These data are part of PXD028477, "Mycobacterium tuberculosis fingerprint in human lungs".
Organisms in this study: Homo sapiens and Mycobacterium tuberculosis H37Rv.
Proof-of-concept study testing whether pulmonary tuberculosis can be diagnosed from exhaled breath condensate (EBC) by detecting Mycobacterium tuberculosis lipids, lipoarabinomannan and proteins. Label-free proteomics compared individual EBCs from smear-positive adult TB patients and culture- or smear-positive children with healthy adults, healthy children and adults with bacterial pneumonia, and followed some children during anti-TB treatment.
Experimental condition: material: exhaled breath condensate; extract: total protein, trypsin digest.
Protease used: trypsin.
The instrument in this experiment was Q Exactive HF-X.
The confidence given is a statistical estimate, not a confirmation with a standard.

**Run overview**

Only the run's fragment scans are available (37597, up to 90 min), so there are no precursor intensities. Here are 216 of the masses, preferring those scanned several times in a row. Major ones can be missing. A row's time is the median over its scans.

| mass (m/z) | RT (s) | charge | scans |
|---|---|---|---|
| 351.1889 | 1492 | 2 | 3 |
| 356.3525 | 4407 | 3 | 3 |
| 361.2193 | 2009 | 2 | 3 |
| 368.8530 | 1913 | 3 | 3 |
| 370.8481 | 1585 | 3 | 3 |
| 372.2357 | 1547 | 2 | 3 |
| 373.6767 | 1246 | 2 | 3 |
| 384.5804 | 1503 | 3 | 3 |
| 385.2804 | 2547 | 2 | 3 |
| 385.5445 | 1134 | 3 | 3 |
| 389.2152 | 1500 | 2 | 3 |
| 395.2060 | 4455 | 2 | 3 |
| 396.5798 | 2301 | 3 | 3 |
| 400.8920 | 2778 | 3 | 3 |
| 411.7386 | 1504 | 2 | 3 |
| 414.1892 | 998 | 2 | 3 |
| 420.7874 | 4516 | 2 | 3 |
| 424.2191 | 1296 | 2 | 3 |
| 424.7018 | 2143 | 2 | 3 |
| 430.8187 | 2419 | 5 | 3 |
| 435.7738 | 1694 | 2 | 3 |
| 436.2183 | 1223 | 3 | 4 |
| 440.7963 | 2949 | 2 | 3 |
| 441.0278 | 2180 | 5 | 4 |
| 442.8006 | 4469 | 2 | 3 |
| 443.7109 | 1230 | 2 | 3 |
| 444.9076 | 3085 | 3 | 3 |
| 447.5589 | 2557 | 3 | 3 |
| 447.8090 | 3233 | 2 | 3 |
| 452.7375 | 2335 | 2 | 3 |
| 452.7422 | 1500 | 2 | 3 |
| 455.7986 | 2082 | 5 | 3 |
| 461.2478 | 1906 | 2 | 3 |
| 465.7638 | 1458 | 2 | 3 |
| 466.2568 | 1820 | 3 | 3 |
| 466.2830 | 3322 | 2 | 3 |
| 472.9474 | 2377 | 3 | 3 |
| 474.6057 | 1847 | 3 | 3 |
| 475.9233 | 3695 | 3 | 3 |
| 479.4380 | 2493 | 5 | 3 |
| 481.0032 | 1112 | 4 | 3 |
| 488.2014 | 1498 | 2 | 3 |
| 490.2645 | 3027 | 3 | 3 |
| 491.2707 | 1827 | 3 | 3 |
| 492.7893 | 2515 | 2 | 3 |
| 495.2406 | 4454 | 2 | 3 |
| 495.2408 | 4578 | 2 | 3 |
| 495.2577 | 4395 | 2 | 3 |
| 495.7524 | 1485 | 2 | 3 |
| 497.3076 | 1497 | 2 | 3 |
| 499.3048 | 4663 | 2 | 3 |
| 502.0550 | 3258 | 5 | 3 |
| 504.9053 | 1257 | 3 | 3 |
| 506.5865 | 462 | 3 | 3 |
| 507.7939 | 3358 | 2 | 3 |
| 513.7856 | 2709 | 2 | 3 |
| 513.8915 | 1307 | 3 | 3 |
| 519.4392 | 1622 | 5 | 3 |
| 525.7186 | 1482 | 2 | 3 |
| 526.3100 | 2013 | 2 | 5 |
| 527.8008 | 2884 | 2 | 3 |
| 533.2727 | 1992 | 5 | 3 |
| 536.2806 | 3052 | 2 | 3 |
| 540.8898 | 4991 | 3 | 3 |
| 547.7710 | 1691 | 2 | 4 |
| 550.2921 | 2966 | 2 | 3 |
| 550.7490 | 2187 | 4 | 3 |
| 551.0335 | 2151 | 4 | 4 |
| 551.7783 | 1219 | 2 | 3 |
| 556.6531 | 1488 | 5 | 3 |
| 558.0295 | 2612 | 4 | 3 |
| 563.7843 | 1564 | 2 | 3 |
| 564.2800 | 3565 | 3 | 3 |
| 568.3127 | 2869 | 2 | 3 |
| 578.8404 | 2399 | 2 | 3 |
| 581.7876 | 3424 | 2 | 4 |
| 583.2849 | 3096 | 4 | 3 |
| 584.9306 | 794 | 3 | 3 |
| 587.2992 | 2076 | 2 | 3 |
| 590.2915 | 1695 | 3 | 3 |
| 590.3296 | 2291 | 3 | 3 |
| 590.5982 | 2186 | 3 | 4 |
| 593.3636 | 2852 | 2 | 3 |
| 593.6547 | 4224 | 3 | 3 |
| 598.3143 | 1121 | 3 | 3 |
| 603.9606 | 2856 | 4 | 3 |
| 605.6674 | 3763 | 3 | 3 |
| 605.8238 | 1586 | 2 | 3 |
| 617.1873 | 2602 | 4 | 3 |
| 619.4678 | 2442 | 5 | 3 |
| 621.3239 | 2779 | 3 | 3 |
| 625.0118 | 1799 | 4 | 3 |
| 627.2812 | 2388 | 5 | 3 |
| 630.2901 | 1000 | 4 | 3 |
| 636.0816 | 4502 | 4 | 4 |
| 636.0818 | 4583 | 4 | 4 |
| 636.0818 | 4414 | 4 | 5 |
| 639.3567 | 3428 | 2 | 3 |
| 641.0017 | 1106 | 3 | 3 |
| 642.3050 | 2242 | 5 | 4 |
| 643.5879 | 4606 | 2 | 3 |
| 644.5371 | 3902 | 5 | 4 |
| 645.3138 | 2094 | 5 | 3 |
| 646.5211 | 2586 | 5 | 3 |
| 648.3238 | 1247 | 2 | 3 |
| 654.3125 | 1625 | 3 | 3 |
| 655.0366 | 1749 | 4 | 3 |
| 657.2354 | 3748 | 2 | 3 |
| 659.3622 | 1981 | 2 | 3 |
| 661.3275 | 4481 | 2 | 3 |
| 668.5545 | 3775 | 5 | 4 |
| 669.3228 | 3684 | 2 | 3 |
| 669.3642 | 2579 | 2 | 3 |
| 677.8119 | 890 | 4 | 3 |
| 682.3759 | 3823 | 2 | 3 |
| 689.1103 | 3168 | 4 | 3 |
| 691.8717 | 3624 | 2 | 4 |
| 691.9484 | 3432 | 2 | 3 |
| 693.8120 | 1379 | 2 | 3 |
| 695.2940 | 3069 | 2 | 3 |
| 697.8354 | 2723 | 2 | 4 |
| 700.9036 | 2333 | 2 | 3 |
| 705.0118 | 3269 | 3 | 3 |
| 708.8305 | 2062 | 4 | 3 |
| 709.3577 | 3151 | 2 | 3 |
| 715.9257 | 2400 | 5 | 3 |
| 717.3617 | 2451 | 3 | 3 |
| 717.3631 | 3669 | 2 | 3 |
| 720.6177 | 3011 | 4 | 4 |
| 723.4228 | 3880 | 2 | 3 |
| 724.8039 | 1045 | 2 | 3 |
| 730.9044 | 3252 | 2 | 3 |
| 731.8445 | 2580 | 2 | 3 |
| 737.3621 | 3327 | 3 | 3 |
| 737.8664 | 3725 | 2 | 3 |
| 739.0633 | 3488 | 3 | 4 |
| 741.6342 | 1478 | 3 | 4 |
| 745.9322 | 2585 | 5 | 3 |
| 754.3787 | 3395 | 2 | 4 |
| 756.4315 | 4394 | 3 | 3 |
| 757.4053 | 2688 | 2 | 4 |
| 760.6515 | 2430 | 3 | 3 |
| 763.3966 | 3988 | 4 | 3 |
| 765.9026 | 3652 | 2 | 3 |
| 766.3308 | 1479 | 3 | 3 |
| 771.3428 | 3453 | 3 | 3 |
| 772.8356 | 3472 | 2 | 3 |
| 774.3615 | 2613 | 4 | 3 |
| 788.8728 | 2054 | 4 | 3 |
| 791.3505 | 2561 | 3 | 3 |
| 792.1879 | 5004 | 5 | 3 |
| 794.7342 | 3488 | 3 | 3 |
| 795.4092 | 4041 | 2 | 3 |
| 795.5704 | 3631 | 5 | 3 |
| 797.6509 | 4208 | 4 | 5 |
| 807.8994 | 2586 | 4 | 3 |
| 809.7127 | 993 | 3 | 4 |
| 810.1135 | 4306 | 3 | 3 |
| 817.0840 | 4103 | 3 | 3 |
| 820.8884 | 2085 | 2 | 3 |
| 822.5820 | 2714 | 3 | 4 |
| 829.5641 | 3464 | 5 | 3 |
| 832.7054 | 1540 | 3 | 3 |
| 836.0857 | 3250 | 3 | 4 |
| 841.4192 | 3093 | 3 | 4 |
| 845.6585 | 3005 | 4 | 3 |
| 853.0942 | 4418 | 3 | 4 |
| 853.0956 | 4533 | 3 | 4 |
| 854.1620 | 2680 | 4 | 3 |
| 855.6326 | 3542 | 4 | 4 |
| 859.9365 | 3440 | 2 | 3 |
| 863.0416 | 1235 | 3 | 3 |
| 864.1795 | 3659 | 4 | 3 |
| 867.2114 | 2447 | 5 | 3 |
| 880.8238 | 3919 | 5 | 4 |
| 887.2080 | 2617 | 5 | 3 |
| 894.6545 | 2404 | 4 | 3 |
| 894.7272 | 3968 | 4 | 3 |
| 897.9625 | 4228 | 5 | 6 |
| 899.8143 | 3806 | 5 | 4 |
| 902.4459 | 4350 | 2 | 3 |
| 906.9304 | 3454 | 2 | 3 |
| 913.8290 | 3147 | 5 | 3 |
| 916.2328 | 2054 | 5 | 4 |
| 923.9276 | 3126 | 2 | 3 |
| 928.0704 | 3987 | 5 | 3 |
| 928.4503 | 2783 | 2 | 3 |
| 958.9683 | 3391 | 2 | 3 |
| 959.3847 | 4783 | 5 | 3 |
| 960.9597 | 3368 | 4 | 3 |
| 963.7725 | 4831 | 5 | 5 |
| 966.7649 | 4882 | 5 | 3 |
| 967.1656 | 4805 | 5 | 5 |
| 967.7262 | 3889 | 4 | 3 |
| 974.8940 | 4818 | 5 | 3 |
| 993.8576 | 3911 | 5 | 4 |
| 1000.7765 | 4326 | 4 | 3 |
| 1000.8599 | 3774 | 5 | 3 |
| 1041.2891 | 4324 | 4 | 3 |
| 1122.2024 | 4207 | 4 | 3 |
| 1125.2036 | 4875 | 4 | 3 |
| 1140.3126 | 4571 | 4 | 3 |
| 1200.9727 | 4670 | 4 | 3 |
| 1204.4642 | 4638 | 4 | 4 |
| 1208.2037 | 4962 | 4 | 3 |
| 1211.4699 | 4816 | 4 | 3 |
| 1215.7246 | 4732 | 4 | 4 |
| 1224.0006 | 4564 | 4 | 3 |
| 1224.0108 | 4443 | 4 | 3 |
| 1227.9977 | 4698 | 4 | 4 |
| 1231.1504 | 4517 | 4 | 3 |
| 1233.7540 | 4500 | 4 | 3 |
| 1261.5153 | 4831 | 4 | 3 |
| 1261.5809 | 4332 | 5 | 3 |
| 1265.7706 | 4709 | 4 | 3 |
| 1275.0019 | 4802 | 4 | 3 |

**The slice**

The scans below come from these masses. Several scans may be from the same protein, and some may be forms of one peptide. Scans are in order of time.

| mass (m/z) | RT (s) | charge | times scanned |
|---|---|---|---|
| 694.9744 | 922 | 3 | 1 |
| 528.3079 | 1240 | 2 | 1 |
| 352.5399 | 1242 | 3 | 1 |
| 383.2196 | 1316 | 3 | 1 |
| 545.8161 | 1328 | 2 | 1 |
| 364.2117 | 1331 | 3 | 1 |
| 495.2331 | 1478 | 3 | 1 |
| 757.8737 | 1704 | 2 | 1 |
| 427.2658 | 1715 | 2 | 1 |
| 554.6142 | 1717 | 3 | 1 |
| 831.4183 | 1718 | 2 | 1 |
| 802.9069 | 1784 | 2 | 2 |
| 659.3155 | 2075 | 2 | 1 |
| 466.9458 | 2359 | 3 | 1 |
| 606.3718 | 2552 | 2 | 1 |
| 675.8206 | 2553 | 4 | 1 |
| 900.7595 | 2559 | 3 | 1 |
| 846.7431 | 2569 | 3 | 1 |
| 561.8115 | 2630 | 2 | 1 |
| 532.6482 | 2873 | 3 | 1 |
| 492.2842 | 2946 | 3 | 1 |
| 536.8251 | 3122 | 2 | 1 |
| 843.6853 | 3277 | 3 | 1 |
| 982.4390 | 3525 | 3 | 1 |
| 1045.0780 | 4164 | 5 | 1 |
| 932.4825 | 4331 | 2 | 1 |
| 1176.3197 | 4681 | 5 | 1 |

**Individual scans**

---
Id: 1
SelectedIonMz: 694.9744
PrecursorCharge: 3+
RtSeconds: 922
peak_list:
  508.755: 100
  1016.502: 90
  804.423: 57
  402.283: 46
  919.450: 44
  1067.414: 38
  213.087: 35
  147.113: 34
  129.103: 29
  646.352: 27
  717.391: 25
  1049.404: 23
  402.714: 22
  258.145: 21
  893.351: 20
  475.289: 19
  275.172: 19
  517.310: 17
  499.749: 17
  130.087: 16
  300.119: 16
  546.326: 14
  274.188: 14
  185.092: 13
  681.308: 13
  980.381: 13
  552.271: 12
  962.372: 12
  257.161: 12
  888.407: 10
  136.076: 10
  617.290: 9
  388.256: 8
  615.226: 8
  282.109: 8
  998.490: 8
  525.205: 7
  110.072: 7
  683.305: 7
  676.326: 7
Match: C(cam)DIQM(ox)TQSSPS(fo)LSASVGDR
Chance of being right: 25%
Also possible: C(cam)DIQM(ox)TQSPSS(fo)LSASVGDR (confidence 15%)
Fragment annotation (best match):
- 508.755: y10++
- 1016.502: y10
- 804.423: y8
- 919.450: y9
- 1067.414: b9
- 213.087: PS(fo) internal
- 1049.404: b9-H2O
- 402.714: y8++
- 258.145: ASV internal
- 893.351: b7
- 499.749: y10-H2O++
- 300.119: SPS(fo) internal
- 185.092: SP internal
- 980.381: b8
- 552.271: y11++
- 962.372: b8-H2O
- 282.109: SPS(fo)-H2O internal
- 998.490: y10-H2O

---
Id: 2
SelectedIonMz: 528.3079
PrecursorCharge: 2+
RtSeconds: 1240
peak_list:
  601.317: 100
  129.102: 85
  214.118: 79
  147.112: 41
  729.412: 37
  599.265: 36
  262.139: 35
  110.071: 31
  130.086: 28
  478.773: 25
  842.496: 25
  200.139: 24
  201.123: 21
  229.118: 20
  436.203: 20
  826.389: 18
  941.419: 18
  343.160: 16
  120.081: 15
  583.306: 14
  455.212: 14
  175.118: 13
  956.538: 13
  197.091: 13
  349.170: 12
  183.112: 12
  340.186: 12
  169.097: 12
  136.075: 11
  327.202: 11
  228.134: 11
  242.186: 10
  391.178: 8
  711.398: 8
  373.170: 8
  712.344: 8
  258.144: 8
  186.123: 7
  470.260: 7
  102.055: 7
Match: VNIKPLEDK
Chance of being right: 99%
Protein: Co-chaperonin GroES (groES, P9WPE5, Mycobacterium tuberculosis)
Fragment annotation:
- 601.317: y5
- 129.102: y1-H2O
- 214.118: b2
- 147.112: y1
- 729.412: y6
- 262.139: y2
- 130.086: y1-NH3
- 478.773: y8++
- 842.496: y7
- 200.139: NI-CO internal
- 583.306: y5-H2O
- 455.212: PLED internal
- 956.538: y8
- 197.091: b2-NH3
- 340.186: PLE internal
- 327.202: b3
- 228.134: NI internal
- 242.186: IK internal
- 391.178: y3
- 711.398: y6-H2O
- 373.170: y3-H2O
- 186.123: a2
- 470.260: y8-NH3++
- 102.055: immonium E
Another precursor seems to contribute: LDNIYSSDK, charge 2, m/z 527.75; its peaks: b2 229.118, b3 343.160, y3 349.170, y4 436.203, y5 599.265, y6 712.344, y7 826.389, y8 941.419

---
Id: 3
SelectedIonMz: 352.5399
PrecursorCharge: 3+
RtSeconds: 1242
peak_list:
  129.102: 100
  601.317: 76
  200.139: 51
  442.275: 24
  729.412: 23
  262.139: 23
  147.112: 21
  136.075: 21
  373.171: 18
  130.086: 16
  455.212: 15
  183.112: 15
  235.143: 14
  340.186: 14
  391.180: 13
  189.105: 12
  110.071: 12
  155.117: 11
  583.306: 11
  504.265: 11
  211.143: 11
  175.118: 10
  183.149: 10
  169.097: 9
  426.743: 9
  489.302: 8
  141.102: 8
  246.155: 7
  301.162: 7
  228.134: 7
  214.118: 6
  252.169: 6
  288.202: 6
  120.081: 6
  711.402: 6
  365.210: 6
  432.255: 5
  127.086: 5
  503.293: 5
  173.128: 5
Same neutral mass as scan 2, in a different charge state and at about the same time. Shared peaks include that scan's b2, y1, y2, y3, y5 and y6.
Match: VNIKPLEDK
Chance of being right: 99%
Protein: Co-chaperonin GroES (groES, P9WPE5, Mycobacterium tuberculosis)
Fragment annotation:
- 129.102: y1-H2O
- 601.317: y5
- 729.412: y6
- 262.139: y2
- 147.112: y1
- 373.171: y3-H2O
- 130.086: y1-NH3
- 455.212: PLED internal
- 340.186: PLE internal
- 391.180: y3
- 583.306: y5-H2O
- 504.265: y4
- 301.162: y5++
- 214.118: b2
- 711.402: y6-H2O
- 365.210: y6++

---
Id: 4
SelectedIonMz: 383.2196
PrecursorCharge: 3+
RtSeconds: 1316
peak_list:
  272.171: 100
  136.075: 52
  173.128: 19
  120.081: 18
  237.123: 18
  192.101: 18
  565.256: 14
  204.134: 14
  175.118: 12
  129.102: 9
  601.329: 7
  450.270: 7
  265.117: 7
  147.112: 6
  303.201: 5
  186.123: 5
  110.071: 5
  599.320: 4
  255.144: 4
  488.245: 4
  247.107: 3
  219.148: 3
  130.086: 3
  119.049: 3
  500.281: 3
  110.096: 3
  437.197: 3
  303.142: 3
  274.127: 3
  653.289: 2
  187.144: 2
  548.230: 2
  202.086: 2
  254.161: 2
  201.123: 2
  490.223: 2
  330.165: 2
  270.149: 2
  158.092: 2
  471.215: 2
Match: NTK(cam)SPLFVGK
Chance of being right: 55%
Also possible: (cam)-NTKSPLFVGK (confidence 15%)
Fragment annotation (best match):
- 120.081: immonium F
- 204.134: y2
- 129.102: y1-H2O
- 450.270: y4
- 147.112: y1
- 303.201: y3
- 186.123: y2-H2O
- 488.245: b4
- 130.086: y1-NH3
- 471.215: b4-NH3

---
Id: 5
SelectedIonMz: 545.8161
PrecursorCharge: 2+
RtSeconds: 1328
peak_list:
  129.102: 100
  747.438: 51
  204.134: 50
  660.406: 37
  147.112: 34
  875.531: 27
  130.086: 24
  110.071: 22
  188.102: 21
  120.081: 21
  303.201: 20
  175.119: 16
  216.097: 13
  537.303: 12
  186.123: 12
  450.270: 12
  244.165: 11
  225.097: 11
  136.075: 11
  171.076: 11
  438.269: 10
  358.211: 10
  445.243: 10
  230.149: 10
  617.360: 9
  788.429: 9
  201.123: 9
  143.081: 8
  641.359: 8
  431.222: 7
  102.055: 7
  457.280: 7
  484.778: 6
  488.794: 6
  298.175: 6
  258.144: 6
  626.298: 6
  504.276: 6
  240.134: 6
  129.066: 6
Match: NTKSPLFVGK
Chance of being right: 99%
Fragment annotation:
- 129.102: y1-H2O
- 747.438: y7
- 204.134: y2
- 660.406: y6
- 147.112: y1
- 875.531: y8
- 130.086: y1-NH3
- 188.102: a2
- 120.081: immonium F
- 303.201: y3
- 216.097: b2
- 537.303: parent-NH3++
- 186.123: y2-H2O
- 450.270: y4
- 438.269: y8++
- 358.211: PLF internal
- 445.243: SPLF internal
- 230.149: TK internal
- 788.429: b7
- 641.359: b6
- 431.222: b4
- 457.280: PLFV internal
- 488.794: y9++
- 298.175: SPL internal

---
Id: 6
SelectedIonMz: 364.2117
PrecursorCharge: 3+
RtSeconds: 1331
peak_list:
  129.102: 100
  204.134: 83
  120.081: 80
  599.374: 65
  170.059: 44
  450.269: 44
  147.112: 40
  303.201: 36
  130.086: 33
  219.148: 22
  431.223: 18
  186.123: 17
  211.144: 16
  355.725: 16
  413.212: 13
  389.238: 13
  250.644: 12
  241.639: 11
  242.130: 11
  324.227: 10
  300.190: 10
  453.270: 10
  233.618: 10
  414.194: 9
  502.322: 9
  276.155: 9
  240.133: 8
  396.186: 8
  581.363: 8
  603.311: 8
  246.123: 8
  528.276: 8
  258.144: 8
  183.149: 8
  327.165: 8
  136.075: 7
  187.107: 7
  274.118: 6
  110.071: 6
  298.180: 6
Same neutral mass as scan 5, at another charge and at about the same time. Recurring here: scan 5's b4, y1, y2, y3 and y4.
Match: NTKSPLFVGK
Chance of being right: 99%
Fragment annotation:
- 129.102: y1-H2O
- 204.134: y2
- 120.081: immonium F
- 450.269: y4
- 147.112: y1
- 303.201: y3
- 130.086: y1-NH3
- 431.223: b4
- 186.123: y2-H2O
- 211.144: PL internal
- 413.212: b4-H2O
- 414.194: b4-NH3
- 528.276: b5
- 183.149: PL-CO internal
- 327.165: b3-NH3
- 187.107: y2-NH3

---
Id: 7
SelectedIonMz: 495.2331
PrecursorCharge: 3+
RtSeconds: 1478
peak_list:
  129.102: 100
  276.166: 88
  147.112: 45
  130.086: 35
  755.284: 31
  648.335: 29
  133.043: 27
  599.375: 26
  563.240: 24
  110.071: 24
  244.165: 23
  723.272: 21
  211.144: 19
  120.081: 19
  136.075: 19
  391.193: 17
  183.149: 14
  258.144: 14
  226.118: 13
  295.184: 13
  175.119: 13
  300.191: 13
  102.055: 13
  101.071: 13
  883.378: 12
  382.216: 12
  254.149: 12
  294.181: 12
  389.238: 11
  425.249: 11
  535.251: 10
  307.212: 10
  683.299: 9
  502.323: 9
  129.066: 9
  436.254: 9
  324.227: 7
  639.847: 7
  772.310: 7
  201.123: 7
Match: KNYELLC(cam)GDN(deam)TR
Chance of being right: 99%
Fragment annotation:
- 276.166: y2
- 648.335: b5
- 133.043: immonium C(cam)
- 563.240: y5
- 723.272: y6
- 136.075: immonium Y
- 391.193: y3
- 226.118: b2-NH3
- 175.119: y1
- 102.055: immonium E
- 535.251: b4

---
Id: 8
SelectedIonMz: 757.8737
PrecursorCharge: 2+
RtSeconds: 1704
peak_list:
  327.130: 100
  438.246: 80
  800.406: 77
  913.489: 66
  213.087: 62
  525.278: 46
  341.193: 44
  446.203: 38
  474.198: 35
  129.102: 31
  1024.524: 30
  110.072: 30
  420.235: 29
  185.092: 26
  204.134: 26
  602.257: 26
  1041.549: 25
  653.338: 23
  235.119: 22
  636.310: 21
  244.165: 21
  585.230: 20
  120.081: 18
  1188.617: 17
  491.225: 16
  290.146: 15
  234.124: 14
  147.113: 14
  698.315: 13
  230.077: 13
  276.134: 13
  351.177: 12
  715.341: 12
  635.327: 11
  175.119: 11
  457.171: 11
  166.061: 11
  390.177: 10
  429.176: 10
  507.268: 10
Match: PDNFQLFQSPHGK
Chance of being right: 99%
Fragment annotation:
- 327.130: b3
- 438.246: y4
- 800.406: y7
- 913.489: y8
- 213.087: b2
- 525.278: y5
- 341.193: y3
- 446.203: a4
- 474.198: b4
- 129.102: y1-H2O
- 1024.524: y9-NH3
- 110.072: immonium H
- 420.235: y4-H2O
- 185.092: a2
- 204.134: y2
- 602.257: b5
- 1041.549: y9
- 653.338: y6
- 235.119: PH internal
- 636.310: y6-NH3
- 585.230: b5-NH3
- 120.081: immonium F
- 1188.617: y10
- 147.113: y1
- 698.315: b6-NH3
- 230.077: DN internal
- 276.134: FQ internal
- 715.341: b6
- 635.327: y6-H2O
- 457.171: b4-NH3
- 390.177: NFQ internal
- 507.268: y5-H2O

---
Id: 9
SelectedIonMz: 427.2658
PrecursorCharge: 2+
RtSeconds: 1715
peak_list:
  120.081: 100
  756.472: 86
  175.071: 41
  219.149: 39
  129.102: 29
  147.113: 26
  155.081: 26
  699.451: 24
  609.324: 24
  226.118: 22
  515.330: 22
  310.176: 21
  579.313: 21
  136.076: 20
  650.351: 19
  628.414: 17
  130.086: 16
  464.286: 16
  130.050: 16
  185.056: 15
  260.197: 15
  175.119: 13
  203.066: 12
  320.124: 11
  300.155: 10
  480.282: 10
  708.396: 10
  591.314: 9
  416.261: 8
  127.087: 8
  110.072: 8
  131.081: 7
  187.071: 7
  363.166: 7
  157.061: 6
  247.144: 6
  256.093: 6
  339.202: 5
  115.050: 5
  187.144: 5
Match: QPLVLQR
Chance of being right: 85%
Protein: Uncharacterized protein (ERS007661_02116, A0A655EUR1, Mycobacterium tuberculosis)
Fragment annotation:
- 226.118: b2
- 515.330: y4
- 628.414: y5
- 175.119: y1
- 416.261: y3
- 339.202: b3

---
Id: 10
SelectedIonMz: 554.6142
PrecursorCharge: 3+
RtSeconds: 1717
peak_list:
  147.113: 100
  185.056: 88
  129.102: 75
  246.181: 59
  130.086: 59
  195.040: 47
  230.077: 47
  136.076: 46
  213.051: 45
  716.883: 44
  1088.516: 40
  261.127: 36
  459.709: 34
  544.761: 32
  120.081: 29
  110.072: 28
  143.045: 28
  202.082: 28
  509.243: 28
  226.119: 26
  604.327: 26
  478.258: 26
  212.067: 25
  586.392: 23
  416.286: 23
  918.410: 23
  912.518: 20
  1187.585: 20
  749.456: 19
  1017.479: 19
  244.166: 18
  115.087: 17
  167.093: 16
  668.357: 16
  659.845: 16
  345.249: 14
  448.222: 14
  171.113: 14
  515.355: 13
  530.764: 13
Match: DNPQTH(cam)YYAVAVVK
Chance of being right: 75%
Fragment annotation:
- 147.113: y1
- 129.102: y1-H2O
- 246.181: y2
- 130.086: y1-NH3
- 230.077: b2
- 136.076: immonium Y
- 213.051: b2-NH3
- 716.883: y12++
- 110.072: immonium H
- 202.082: a2
- 226.119: PQ internal
- 604.327: y10++
- 478.258: y12+++
- 212.067: b2-H2O
- 586.392: y6
- 416.286: y4
- 912.518: y8
- 749.456: y7
- 668.357: y11++
- 659.845: y11-NH3++
- 345.249: y3
- 171.113: AV internal
- 515.355: y5

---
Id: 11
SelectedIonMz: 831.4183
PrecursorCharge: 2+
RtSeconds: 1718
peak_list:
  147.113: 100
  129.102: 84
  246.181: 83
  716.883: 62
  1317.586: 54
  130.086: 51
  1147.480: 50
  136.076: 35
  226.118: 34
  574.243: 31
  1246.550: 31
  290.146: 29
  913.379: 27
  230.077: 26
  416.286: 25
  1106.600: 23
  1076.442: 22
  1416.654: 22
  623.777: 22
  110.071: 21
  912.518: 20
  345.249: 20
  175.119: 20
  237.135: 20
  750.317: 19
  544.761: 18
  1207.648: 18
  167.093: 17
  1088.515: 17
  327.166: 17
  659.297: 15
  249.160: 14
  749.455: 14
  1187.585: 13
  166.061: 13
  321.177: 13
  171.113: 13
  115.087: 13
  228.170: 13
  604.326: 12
Match: DNPQTH(cam)YYAVAVVK
Chance of being right: 90%
Fragment annotation:
- 147.113: y1
- 129.102: y1-H2O
- 246.181: y2
- 716.883: y12++
- 1317.586: b11
- 130.086: y1-NH3
- 1147.480: b9
- 136.076: immonium Y
- 226.118: PQ internal
- 574.243: b9++
- 1246.550: b10
- 913.379: b7
- 230.077: b2
- 416.286: y4
- 1106.600: y9
- 1076.442: b8
- 1416.654: b12
- 623.777: b10++
- 110.071: immonium H
- 912.518: y8
- 345.249: y3
- 750.317: b6
- 1207.648: y10
- 327.166: PQT internal
- 659.297: b11++
- 749.455: y7
- 171.113: AV internal
- 228.170: y2-H2O
- 604.326: y10++

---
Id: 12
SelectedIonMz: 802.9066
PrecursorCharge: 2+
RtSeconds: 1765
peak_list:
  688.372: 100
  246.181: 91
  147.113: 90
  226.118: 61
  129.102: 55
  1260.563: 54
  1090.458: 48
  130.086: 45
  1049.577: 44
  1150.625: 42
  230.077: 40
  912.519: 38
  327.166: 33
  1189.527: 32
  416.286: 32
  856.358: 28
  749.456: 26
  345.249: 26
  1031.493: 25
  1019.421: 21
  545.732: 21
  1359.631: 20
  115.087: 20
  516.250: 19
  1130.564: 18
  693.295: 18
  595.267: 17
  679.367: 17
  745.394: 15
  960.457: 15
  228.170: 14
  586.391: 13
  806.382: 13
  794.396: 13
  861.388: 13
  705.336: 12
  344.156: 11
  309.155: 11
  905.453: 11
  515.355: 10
Compared with scan 11, this peptide measures about 57.02 Da lighter. The peaks in common include that scan's b2, y1, y2, y3, y4, y7 and y8. Moved by the same mass, divided by the ion's charge: that scan's b6 to 693.295, b7 to 856.358, b8 to 1019.421, b9 to 1090.458, b9++ to 545.732.
Match: DNPQTHYYAVAVVK
Chance of being right: 99%
Fragment annotation:
- 688.372: y12++
- 246.181: y2
- 147.113: y1
- 226.118: PQ internal
- 129.102: y1-H2O
- 1260.563: b11
- 1090.458: b9
- 130.086: y1-NH3
- 1049.577: y9
- 1150.625: y10
- 230.077: b2
- 912.519: y8
- 327.166: PQT internal
- 1189.527: b10
- 416.286: y4
- 856.358: b7
- 749.456: y7
- 345.249: y3
- 1019.421: b8
- 545.732: b9++
- 1359.631: b12
- 693.295: b6
- 595.267: b10++
- 679.367: y12-H2O++
- 745.394: y13++
- 228.170: y2-H2O
- 586.391: y6
- 794.396: parent-NH3++
- 309.155: PQT-H2O internal
- 515.355: y5

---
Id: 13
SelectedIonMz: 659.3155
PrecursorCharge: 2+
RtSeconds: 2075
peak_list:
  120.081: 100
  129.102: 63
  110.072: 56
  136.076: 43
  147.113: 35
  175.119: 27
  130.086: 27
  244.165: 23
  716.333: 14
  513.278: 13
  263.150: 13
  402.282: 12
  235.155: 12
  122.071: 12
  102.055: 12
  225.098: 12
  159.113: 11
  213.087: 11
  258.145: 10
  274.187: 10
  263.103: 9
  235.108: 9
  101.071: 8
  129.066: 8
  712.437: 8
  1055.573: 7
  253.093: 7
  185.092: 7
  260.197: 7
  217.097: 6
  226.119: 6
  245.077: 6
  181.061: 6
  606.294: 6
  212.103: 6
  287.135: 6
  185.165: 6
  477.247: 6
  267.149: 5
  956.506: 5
Match: no peptide assigned

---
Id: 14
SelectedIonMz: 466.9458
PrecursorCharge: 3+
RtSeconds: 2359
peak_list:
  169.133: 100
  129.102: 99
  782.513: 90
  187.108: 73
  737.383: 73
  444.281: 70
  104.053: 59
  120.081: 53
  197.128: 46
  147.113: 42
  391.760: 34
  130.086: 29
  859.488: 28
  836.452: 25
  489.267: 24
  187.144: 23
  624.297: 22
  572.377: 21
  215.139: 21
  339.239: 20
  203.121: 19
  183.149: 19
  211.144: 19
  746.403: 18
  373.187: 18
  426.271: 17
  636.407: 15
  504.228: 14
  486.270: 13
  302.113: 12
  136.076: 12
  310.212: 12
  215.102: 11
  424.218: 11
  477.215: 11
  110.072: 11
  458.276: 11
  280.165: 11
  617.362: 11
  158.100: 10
Match: MVS(-h2o)GFIPLKPTVK
Chance of being right: 35%
Protein: Alpha-2-macroglobulin (A2M, P01023) (or a close relative), if the peptide is right
Fragment annotation:
- 129.102: y1-H2O
- 782.513: y7
- 444.281: y4
- 104.053: immonium M
- 120.081: immonium F
- 147.113: y1
- 391.760: y7++
- 130.086: y1-NH3
- 572.377: y5
- 339.239: PLK internal
- 203.121: a2
- 373.187: VS(-h2o)GF internal
- 426.271: y4-H2O
- 636.407: PLKPTV internal
- 504.228: b5

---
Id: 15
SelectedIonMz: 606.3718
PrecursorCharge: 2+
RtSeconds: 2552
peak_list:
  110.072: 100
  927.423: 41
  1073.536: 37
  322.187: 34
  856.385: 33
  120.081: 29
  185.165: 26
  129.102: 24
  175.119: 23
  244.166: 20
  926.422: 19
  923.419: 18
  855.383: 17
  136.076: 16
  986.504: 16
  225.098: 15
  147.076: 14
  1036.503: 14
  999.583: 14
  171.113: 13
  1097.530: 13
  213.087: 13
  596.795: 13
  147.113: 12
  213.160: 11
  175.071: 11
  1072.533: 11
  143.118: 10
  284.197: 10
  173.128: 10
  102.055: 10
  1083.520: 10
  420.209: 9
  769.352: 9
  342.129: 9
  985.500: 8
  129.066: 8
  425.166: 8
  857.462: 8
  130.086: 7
Match: IVASNLVTGLPK
Chance of being right: 90%
Protein: Oncoprotein-induced transcript 3 protein (OIT3, Q8WWZ8)
Fragment annotation:
- 185.165: a2
- 129.102: y1-H2O
- 244.166: y2
- 999.583: y10
- 147.113: y1
- 213.160: b2
- 284.197: b3
- 130.086: y1-NH3

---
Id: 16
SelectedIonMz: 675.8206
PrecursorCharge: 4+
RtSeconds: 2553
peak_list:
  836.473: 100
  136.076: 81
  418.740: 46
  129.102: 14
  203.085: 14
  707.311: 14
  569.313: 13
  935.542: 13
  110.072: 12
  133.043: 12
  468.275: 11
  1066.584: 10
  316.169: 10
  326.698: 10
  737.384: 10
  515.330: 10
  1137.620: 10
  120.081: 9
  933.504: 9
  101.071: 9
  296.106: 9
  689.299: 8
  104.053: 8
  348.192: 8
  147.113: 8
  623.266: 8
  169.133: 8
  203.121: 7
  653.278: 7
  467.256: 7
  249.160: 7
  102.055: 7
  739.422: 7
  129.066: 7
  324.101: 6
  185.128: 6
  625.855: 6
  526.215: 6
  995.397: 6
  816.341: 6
Match: none found

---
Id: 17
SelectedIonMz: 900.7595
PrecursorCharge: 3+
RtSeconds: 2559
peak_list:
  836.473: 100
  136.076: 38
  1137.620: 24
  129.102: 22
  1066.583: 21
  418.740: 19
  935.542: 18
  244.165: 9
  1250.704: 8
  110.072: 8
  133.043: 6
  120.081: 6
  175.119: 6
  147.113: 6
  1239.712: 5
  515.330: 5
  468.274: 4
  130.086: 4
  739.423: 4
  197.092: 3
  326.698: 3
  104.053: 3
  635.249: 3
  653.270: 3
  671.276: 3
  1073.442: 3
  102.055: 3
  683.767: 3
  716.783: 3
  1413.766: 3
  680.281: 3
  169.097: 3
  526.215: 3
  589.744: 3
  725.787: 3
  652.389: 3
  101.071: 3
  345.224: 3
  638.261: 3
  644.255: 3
Match: K(hex)SVDDYQEC(cam)YLAMVPSHAVVAR
Chance of being right: 55%
Fragment annotation:
- 836.473: y8
- 136.076: immonium Y
- 1137.620: y11
- 1066.583: y10
- 418.740: y8++
- 935.542: y9
- 1250.704: y12
- 110.072: immonium H
- 133.043: immonium C(cam)
- 175.119: y1
- 515.330: y5
- 468.274: y9++
- 739.423: y7
- 326.698: y6++
- 104.053: immonium M
- 635.249: b9-H2O++
- 102.055: immonium E
- 716.783: b10-H2O++
- 1413.766: y13
- 725.787: b10++
- 652.389: y6
- 101.071: immonium Q
- 345.224: y3
- 644.255: b9++

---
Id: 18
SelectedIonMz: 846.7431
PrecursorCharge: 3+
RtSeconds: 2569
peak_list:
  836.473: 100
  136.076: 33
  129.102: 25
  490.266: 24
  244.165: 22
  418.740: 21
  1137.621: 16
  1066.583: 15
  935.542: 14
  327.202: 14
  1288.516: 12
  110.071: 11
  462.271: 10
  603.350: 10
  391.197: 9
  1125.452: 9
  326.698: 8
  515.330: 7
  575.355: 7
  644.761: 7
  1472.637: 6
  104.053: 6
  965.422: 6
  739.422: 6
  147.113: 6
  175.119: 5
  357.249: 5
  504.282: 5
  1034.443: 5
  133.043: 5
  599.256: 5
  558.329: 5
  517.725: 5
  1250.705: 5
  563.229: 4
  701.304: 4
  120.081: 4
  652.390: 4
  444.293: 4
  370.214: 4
Match: KSVDDYQEC(cam)YLAMVPSHAVVAR
Chance of being right: 99%
Fragment annotation:
- 836.473: y8
- 136.076: immonium Y
- 418.740: y8++
- 1137.621: y11
- 1066.583: y10
- 935.542: y9
- 1288.516: b10
- 110.071: immonium H
- 1125.452: b9
- 326.698: y6++
- 515.330: y5
- 644.761: b10++
- 1472.637: b12
- 104.053: immonium M
- 965.422: b8
- 739.422: y7
- 175.119: y1
- 133.043: immonium C(cam)
- 1250.705: y12
- 563.229: b9++
- 701.304: b11++
- 652.390: y6
- 444.293: y4
- 370.214: y7++

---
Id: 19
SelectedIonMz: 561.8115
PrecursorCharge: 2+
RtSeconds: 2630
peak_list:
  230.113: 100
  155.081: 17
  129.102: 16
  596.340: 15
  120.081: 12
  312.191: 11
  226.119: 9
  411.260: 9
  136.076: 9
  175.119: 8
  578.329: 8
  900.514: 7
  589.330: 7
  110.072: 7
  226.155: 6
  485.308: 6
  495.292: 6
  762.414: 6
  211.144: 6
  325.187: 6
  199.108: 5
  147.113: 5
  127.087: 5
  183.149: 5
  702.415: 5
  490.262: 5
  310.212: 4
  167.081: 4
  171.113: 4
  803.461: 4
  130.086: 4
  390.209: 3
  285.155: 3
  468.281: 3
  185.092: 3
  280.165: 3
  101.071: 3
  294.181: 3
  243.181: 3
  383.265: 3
Match: TPIVGQPSIPGG
Chance of being right: 99%
Fragment annotation:
- 230.113: y3
- 155.081: PG internal
- 596.340: b6
- 312.191: b3
- 226.119: QP internal
- 411.260: b4
- 578.329: b6-H2O
- 495.292: PIVGQ internal
- 762.414: b8-H2O
- 211.144: PI internal
- 325.187: y4-H2O
- 199.108: b2
- 127.087: PG-CO internal
- 183.149: PI-CO internal
- 310.212: PIV internal
- 167.081: PS-H2O internal
- 171.113: a2
- 285.155: VGQ internal
- 468.281: b5
- 185.092: PS internal
- 101.071: immonium Q
- 294.181: b3-H2O
- 383.265: a4

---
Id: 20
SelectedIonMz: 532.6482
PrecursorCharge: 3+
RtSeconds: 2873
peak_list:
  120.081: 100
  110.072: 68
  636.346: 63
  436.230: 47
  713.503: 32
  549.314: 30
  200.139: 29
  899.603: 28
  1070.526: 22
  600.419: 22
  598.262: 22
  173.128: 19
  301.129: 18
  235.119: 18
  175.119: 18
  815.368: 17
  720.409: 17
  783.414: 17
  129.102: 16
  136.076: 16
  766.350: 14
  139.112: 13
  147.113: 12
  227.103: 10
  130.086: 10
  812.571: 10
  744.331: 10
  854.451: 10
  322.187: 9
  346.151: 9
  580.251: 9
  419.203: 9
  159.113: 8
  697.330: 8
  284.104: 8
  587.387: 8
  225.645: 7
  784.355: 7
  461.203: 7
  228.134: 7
Match: HPEYAVSVLLRLAK
Chance of being right: 99%
Fragment annotation:
- 110.072: immonium H
- 713.503: y6
- 200.139: y2-H2O
- 899.603: y8
- 600.419: y5
- 598.262: b5
- 235.119: b2
- 129.102: y1-H2O
- 136.076: immonium Y
- 766.350: b7-H2O
- 147.113: y1
- 130.086: y1-NH3
- 812.571: y7
- 346.151: b3-H2O
- 580.251: b5-H2O
- 697.330: b6
- 784.355: b7
- 461.203: PEYA internal
Another precursor seems to contribute: NLYHSEAFSINFR, charge 3, m/z 533.26; its peaks: y1 175.119, b2 228.134, y2 322.187, y3 436.230, y4 549.314, y5 636.346, b6 744.331, y6 783.414, b7 815.368, y7 854.451, y9 1070.526

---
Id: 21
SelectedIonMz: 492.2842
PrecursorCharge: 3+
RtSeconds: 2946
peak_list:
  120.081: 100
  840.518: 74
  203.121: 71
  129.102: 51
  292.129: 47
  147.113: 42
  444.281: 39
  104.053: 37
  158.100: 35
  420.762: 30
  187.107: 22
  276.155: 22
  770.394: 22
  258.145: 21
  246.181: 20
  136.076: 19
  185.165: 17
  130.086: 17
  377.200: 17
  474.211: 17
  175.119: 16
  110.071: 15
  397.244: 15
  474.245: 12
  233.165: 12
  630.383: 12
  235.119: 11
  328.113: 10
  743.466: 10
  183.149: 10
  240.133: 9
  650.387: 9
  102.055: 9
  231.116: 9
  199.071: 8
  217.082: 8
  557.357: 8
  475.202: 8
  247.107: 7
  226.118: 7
Match: MVSGFIPLK(cm)PTVK
Chance of being right: 75%
Protein: Alpha-2-macroglobulin (A2M, P01023) (or a close relative), if the peptide is right
Fragment annotation:
- 120.081: immonium F
- 840.518: y7
- 203.121: a2
- 129.102: y1-H2O
- 292.129: SGF internal
- 147.113: y1
- 444.281: y4
- 104.053: immonium M
- 420.762: y7++
- 187.107: VS internal
- 246.181: y2
- 130.086: y1-NH3
- 397.244: PLK(cm) internal
- 630.383: y5
- 743.466: y6
- 231.116: b2

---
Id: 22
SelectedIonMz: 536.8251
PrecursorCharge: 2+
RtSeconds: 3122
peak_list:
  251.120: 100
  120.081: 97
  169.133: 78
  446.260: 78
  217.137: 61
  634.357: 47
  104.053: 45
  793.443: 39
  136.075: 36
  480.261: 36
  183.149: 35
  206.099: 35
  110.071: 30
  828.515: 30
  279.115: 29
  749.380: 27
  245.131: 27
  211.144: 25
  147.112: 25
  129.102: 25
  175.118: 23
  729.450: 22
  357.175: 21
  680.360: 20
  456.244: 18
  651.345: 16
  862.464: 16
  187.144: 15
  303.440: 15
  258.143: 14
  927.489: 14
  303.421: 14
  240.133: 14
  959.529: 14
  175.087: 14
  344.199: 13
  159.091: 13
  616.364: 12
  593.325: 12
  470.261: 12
Match: IMVIENIIK
Chance of being right: 75%
Fragment annotation:
- 217.137: a2
- 104.053: immonium M
- 828.515: y7
- 245.131: b2
- 147.112: y1
- 129.102: y1-H2O
- 729.450: y6
- 344.199: b3
- 616.364: y5

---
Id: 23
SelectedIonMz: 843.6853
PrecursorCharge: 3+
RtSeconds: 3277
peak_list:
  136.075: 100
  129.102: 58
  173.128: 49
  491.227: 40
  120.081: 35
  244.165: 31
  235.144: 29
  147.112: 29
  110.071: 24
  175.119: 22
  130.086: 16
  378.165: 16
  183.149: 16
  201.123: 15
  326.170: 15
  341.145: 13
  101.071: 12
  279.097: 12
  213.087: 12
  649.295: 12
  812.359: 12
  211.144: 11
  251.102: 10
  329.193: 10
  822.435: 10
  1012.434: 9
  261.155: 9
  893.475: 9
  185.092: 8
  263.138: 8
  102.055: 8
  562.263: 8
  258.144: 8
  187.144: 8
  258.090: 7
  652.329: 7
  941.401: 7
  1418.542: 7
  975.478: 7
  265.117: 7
Match: VYDYYETDEFAVAEYSAPC(cam)SK with a sodium ion in place of a proton (+21.982 Da); the site is not settled
Chance of being right: 90%
Fragment annotation:
- 136.075: immonium Y
- 129.102: y1-H2O
- 491.227: y4
- 120.081: immonium F
- 235.144: a2
- 147.112: y1
- 130.086: y1-NH3
- 378.165: b3
- 279.097: YD internal
- 649.295: y6
- 812.359: y7
- 251.102: YS internal
- 1012.434: y9
- 263.138: b2
- 102.055: immonium E
- 562.263: y5
- 258.090: PC(cam) internal
- 941.401: y8
- 1418.542: b11

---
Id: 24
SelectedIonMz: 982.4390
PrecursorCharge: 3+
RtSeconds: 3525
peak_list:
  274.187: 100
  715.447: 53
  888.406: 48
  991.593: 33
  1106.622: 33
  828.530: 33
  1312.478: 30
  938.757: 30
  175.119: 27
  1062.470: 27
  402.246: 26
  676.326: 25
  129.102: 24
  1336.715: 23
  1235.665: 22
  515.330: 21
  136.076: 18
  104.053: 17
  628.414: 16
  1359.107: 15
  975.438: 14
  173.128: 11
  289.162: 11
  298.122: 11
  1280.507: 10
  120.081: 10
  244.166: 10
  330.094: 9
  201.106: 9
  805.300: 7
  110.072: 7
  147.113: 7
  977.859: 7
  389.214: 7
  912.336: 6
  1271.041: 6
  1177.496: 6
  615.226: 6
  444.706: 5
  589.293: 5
Match: C(cam)C(cam)TK(cam)PESERM(ox)PC(cam)TEDYLSLILNR
Chance of being right: 25%
Fragment annotation:
- 715.447: y6
- 991.593: y8
- 1106.622: y9
- 828.530: y7
- 175.119: y1
- 402.246: y3
- 1336.715: y11
- 1235.665: y10
- 515.330: y4
- 136.076: immonium Y
- 104.053: immonium M
- 628.414: y5
- 289.162: y2

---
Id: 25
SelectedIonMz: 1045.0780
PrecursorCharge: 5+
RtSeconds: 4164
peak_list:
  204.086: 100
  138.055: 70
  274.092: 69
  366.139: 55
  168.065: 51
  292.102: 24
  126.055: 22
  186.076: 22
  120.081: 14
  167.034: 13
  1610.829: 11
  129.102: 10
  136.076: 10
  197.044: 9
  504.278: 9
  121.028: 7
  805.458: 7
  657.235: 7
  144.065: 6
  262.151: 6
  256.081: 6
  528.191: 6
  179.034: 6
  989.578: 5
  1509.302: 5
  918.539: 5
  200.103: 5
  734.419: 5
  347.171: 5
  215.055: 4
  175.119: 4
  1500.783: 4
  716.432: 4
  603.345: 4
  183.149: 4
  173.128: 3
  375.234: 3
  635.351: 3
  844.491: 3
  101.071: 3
Match: not identified

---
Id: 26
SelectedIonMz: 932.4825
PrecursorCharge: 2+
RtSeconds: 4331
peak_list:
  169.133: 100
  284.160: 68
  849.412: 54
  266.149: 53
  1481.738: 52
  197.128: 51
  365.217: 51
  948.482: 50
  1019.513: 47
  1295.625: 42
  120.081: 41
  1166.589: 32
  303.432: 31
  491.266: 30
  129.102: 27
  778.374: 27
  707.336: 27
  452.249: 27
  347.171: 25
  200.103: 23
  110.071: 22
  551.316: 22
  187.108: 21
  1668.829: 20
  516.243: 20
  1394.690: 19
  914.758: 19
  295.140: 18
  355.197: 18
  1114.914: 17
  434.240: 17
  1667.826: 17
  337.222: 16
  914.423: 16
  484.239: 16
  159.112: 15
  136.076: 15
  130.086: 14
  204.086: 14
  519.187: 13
Match: PVSVSVEFAVAATDC(cam)IAK
Chance of being right: 99%
Fragment annotation:
- 169.133: a2
- 284.160: b3
- 849.412: y8
- 266.149: b3-H2O
- 1481.738: y14
- 197.128: b2
- 365.217: b4-H2O
- 948.482: y9
- 1019.513: y10
- 1295.625: y12
- 120.081: immonium F
- 1166.589: y11
- 491.266: y4
- 129.102: y1-H2O
- 778.374: y7
- 707.336: y6
- 452.249: b5-H2O
- 551.316: b6-H2O
- 187.108: VS internal
- 1668.829: y16 M+1
- 1394.690: y13
- 1667.826: y16
- 159.112: VS-CO internal
- 130.086: y1-NH3

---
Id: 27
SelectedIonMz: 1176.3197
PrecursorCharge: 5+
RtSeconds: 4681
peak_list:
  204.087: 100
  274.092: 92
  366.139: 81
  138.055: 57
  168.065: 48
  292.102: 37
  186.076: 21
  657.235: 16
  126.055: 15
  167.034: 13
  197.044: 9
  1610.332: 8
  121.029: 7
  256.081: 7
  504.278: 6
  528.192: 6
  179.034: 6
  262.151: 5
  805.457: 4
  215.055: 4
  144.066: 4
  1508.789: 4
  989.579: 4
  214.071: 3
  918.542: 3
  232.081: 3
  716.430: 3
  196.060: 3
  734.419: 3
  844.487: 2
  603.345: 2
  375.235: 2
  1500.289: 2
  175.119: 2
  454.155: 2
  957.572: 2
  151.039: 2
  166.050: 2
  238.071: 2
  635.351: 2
Match: VVHAVEVALATFNAESN(HexNAc5Hex6NeuAc3)GSYLQLVEISR
Chance of being right: 90%
Fragment annotation:
- 204.087: HexNAc
- 274.092: NeuAc-H2O
- 366.139: HexHexNAc
- 138.055: HexNAc fragment
- 168.065: HexNAc-2H2O
- 292.102: NeuAc
- 186.076: HexNAc-H2O
- 657.235: HexHexNAcNeuAc
- 1610.332: Y1++
- 504.278: y4
- 528.192: Hex2HexNAc
- 262.151: y2
- 805.457: b8
- 144.066: HexNAc fragment
- 1508.789: Y0++
- 989.579: b10
- 918.542: b9
- 716.430: y6
- 734.419: b7
- 844.487: y7
- 603.345: y5
- 375.235: y3
- 175.119: y1
- 957.572: y8
- 635.351: b6

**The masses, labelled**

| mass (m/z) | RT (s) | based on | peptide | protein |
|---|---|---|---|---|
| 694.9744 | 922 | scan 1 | C(cam)DIQM(ox)TQSSPS(fo)LSASVGDR (only a guess) | - |
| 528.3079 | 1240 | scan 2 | VNIKPLEDK | groES |
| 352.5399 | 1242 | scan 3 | VNIKPLEDK | groES |
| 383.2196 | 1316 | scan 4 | NTK(cam)SPLFVGK (uncertain) | - |
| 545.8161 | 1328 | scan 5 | NTKSPLFVGK | - |
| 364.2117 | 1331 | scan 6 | NTKSPLFVGK | - |
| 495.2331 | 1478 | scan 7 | KNYELLC(cam)GDN(deam)TR | - |
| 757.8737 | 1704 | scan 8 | PDNFQLFQSPHGK | - |
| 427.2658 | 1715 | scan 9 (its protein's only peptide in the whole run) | QPLVLQR | Uncharacterized protein (A0A655EUR1) (rests on one peptide) |
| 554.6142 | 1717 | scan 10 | DNPQTH(cam)YYAVAVVK (uncertain) | - |
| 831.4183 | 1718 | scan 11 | DNPQTH(cam)YYAVAVVK | - |
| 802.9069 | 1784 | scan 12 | DNPQTHYYAVAVVK | - |
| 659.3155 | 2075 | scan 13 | not assigned | - |
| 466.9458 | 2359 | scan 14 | MVS(-h2o)GFIPLKPTVK (only a guess) | A2M (or a close relative), if the peptide is right |
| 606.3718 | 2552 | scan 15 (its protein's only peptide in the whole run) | IVASNLVTGLPK | OIT3 (rests on one peptide) |
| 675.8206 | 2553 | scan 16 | not assigned | - |
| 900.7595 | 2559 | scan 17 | K(hex)SVDDYQEC(cam)YLAMVPSHAVVAR (uncertain) | - |
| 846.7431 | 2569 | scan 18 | KSVDDYQEC(cam)YLAMVPSHAVVAR | - |
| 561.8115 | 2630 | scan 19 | TPIVGQPSIPGG | - |
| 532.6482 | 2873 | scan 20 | HPEYAVSVLLRLAK | - |
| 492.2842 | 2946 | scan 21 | MVSGFIPLK(cm)PTVK (uncertain) | A2M (or a close relative), if the peptide is right |
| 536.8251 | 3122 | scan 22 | IMVIENIIK (uncertain) | - |
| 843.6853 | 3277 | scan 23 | VYDYYETDEFAVAEYSAPC(cam)SK with a sodium ion in place of a proton (+21.982 Da) (unlocalised) | - |
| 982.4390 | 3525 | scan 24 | C(cam)C(cam)TK(cam)PESERM(ox)PC(cam)TEDYLSLILNR (only a guess) | - |
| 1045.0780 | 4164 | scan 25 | not assigned | - |
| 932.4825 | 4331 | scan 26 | PVSVSVEFAVAATDC(cam)IAK | - |
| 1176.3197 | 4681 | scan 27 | VVHAVEVALATFNAESN(HexNAc5Hex6NeuAc3)GSYLQLVEISR | - |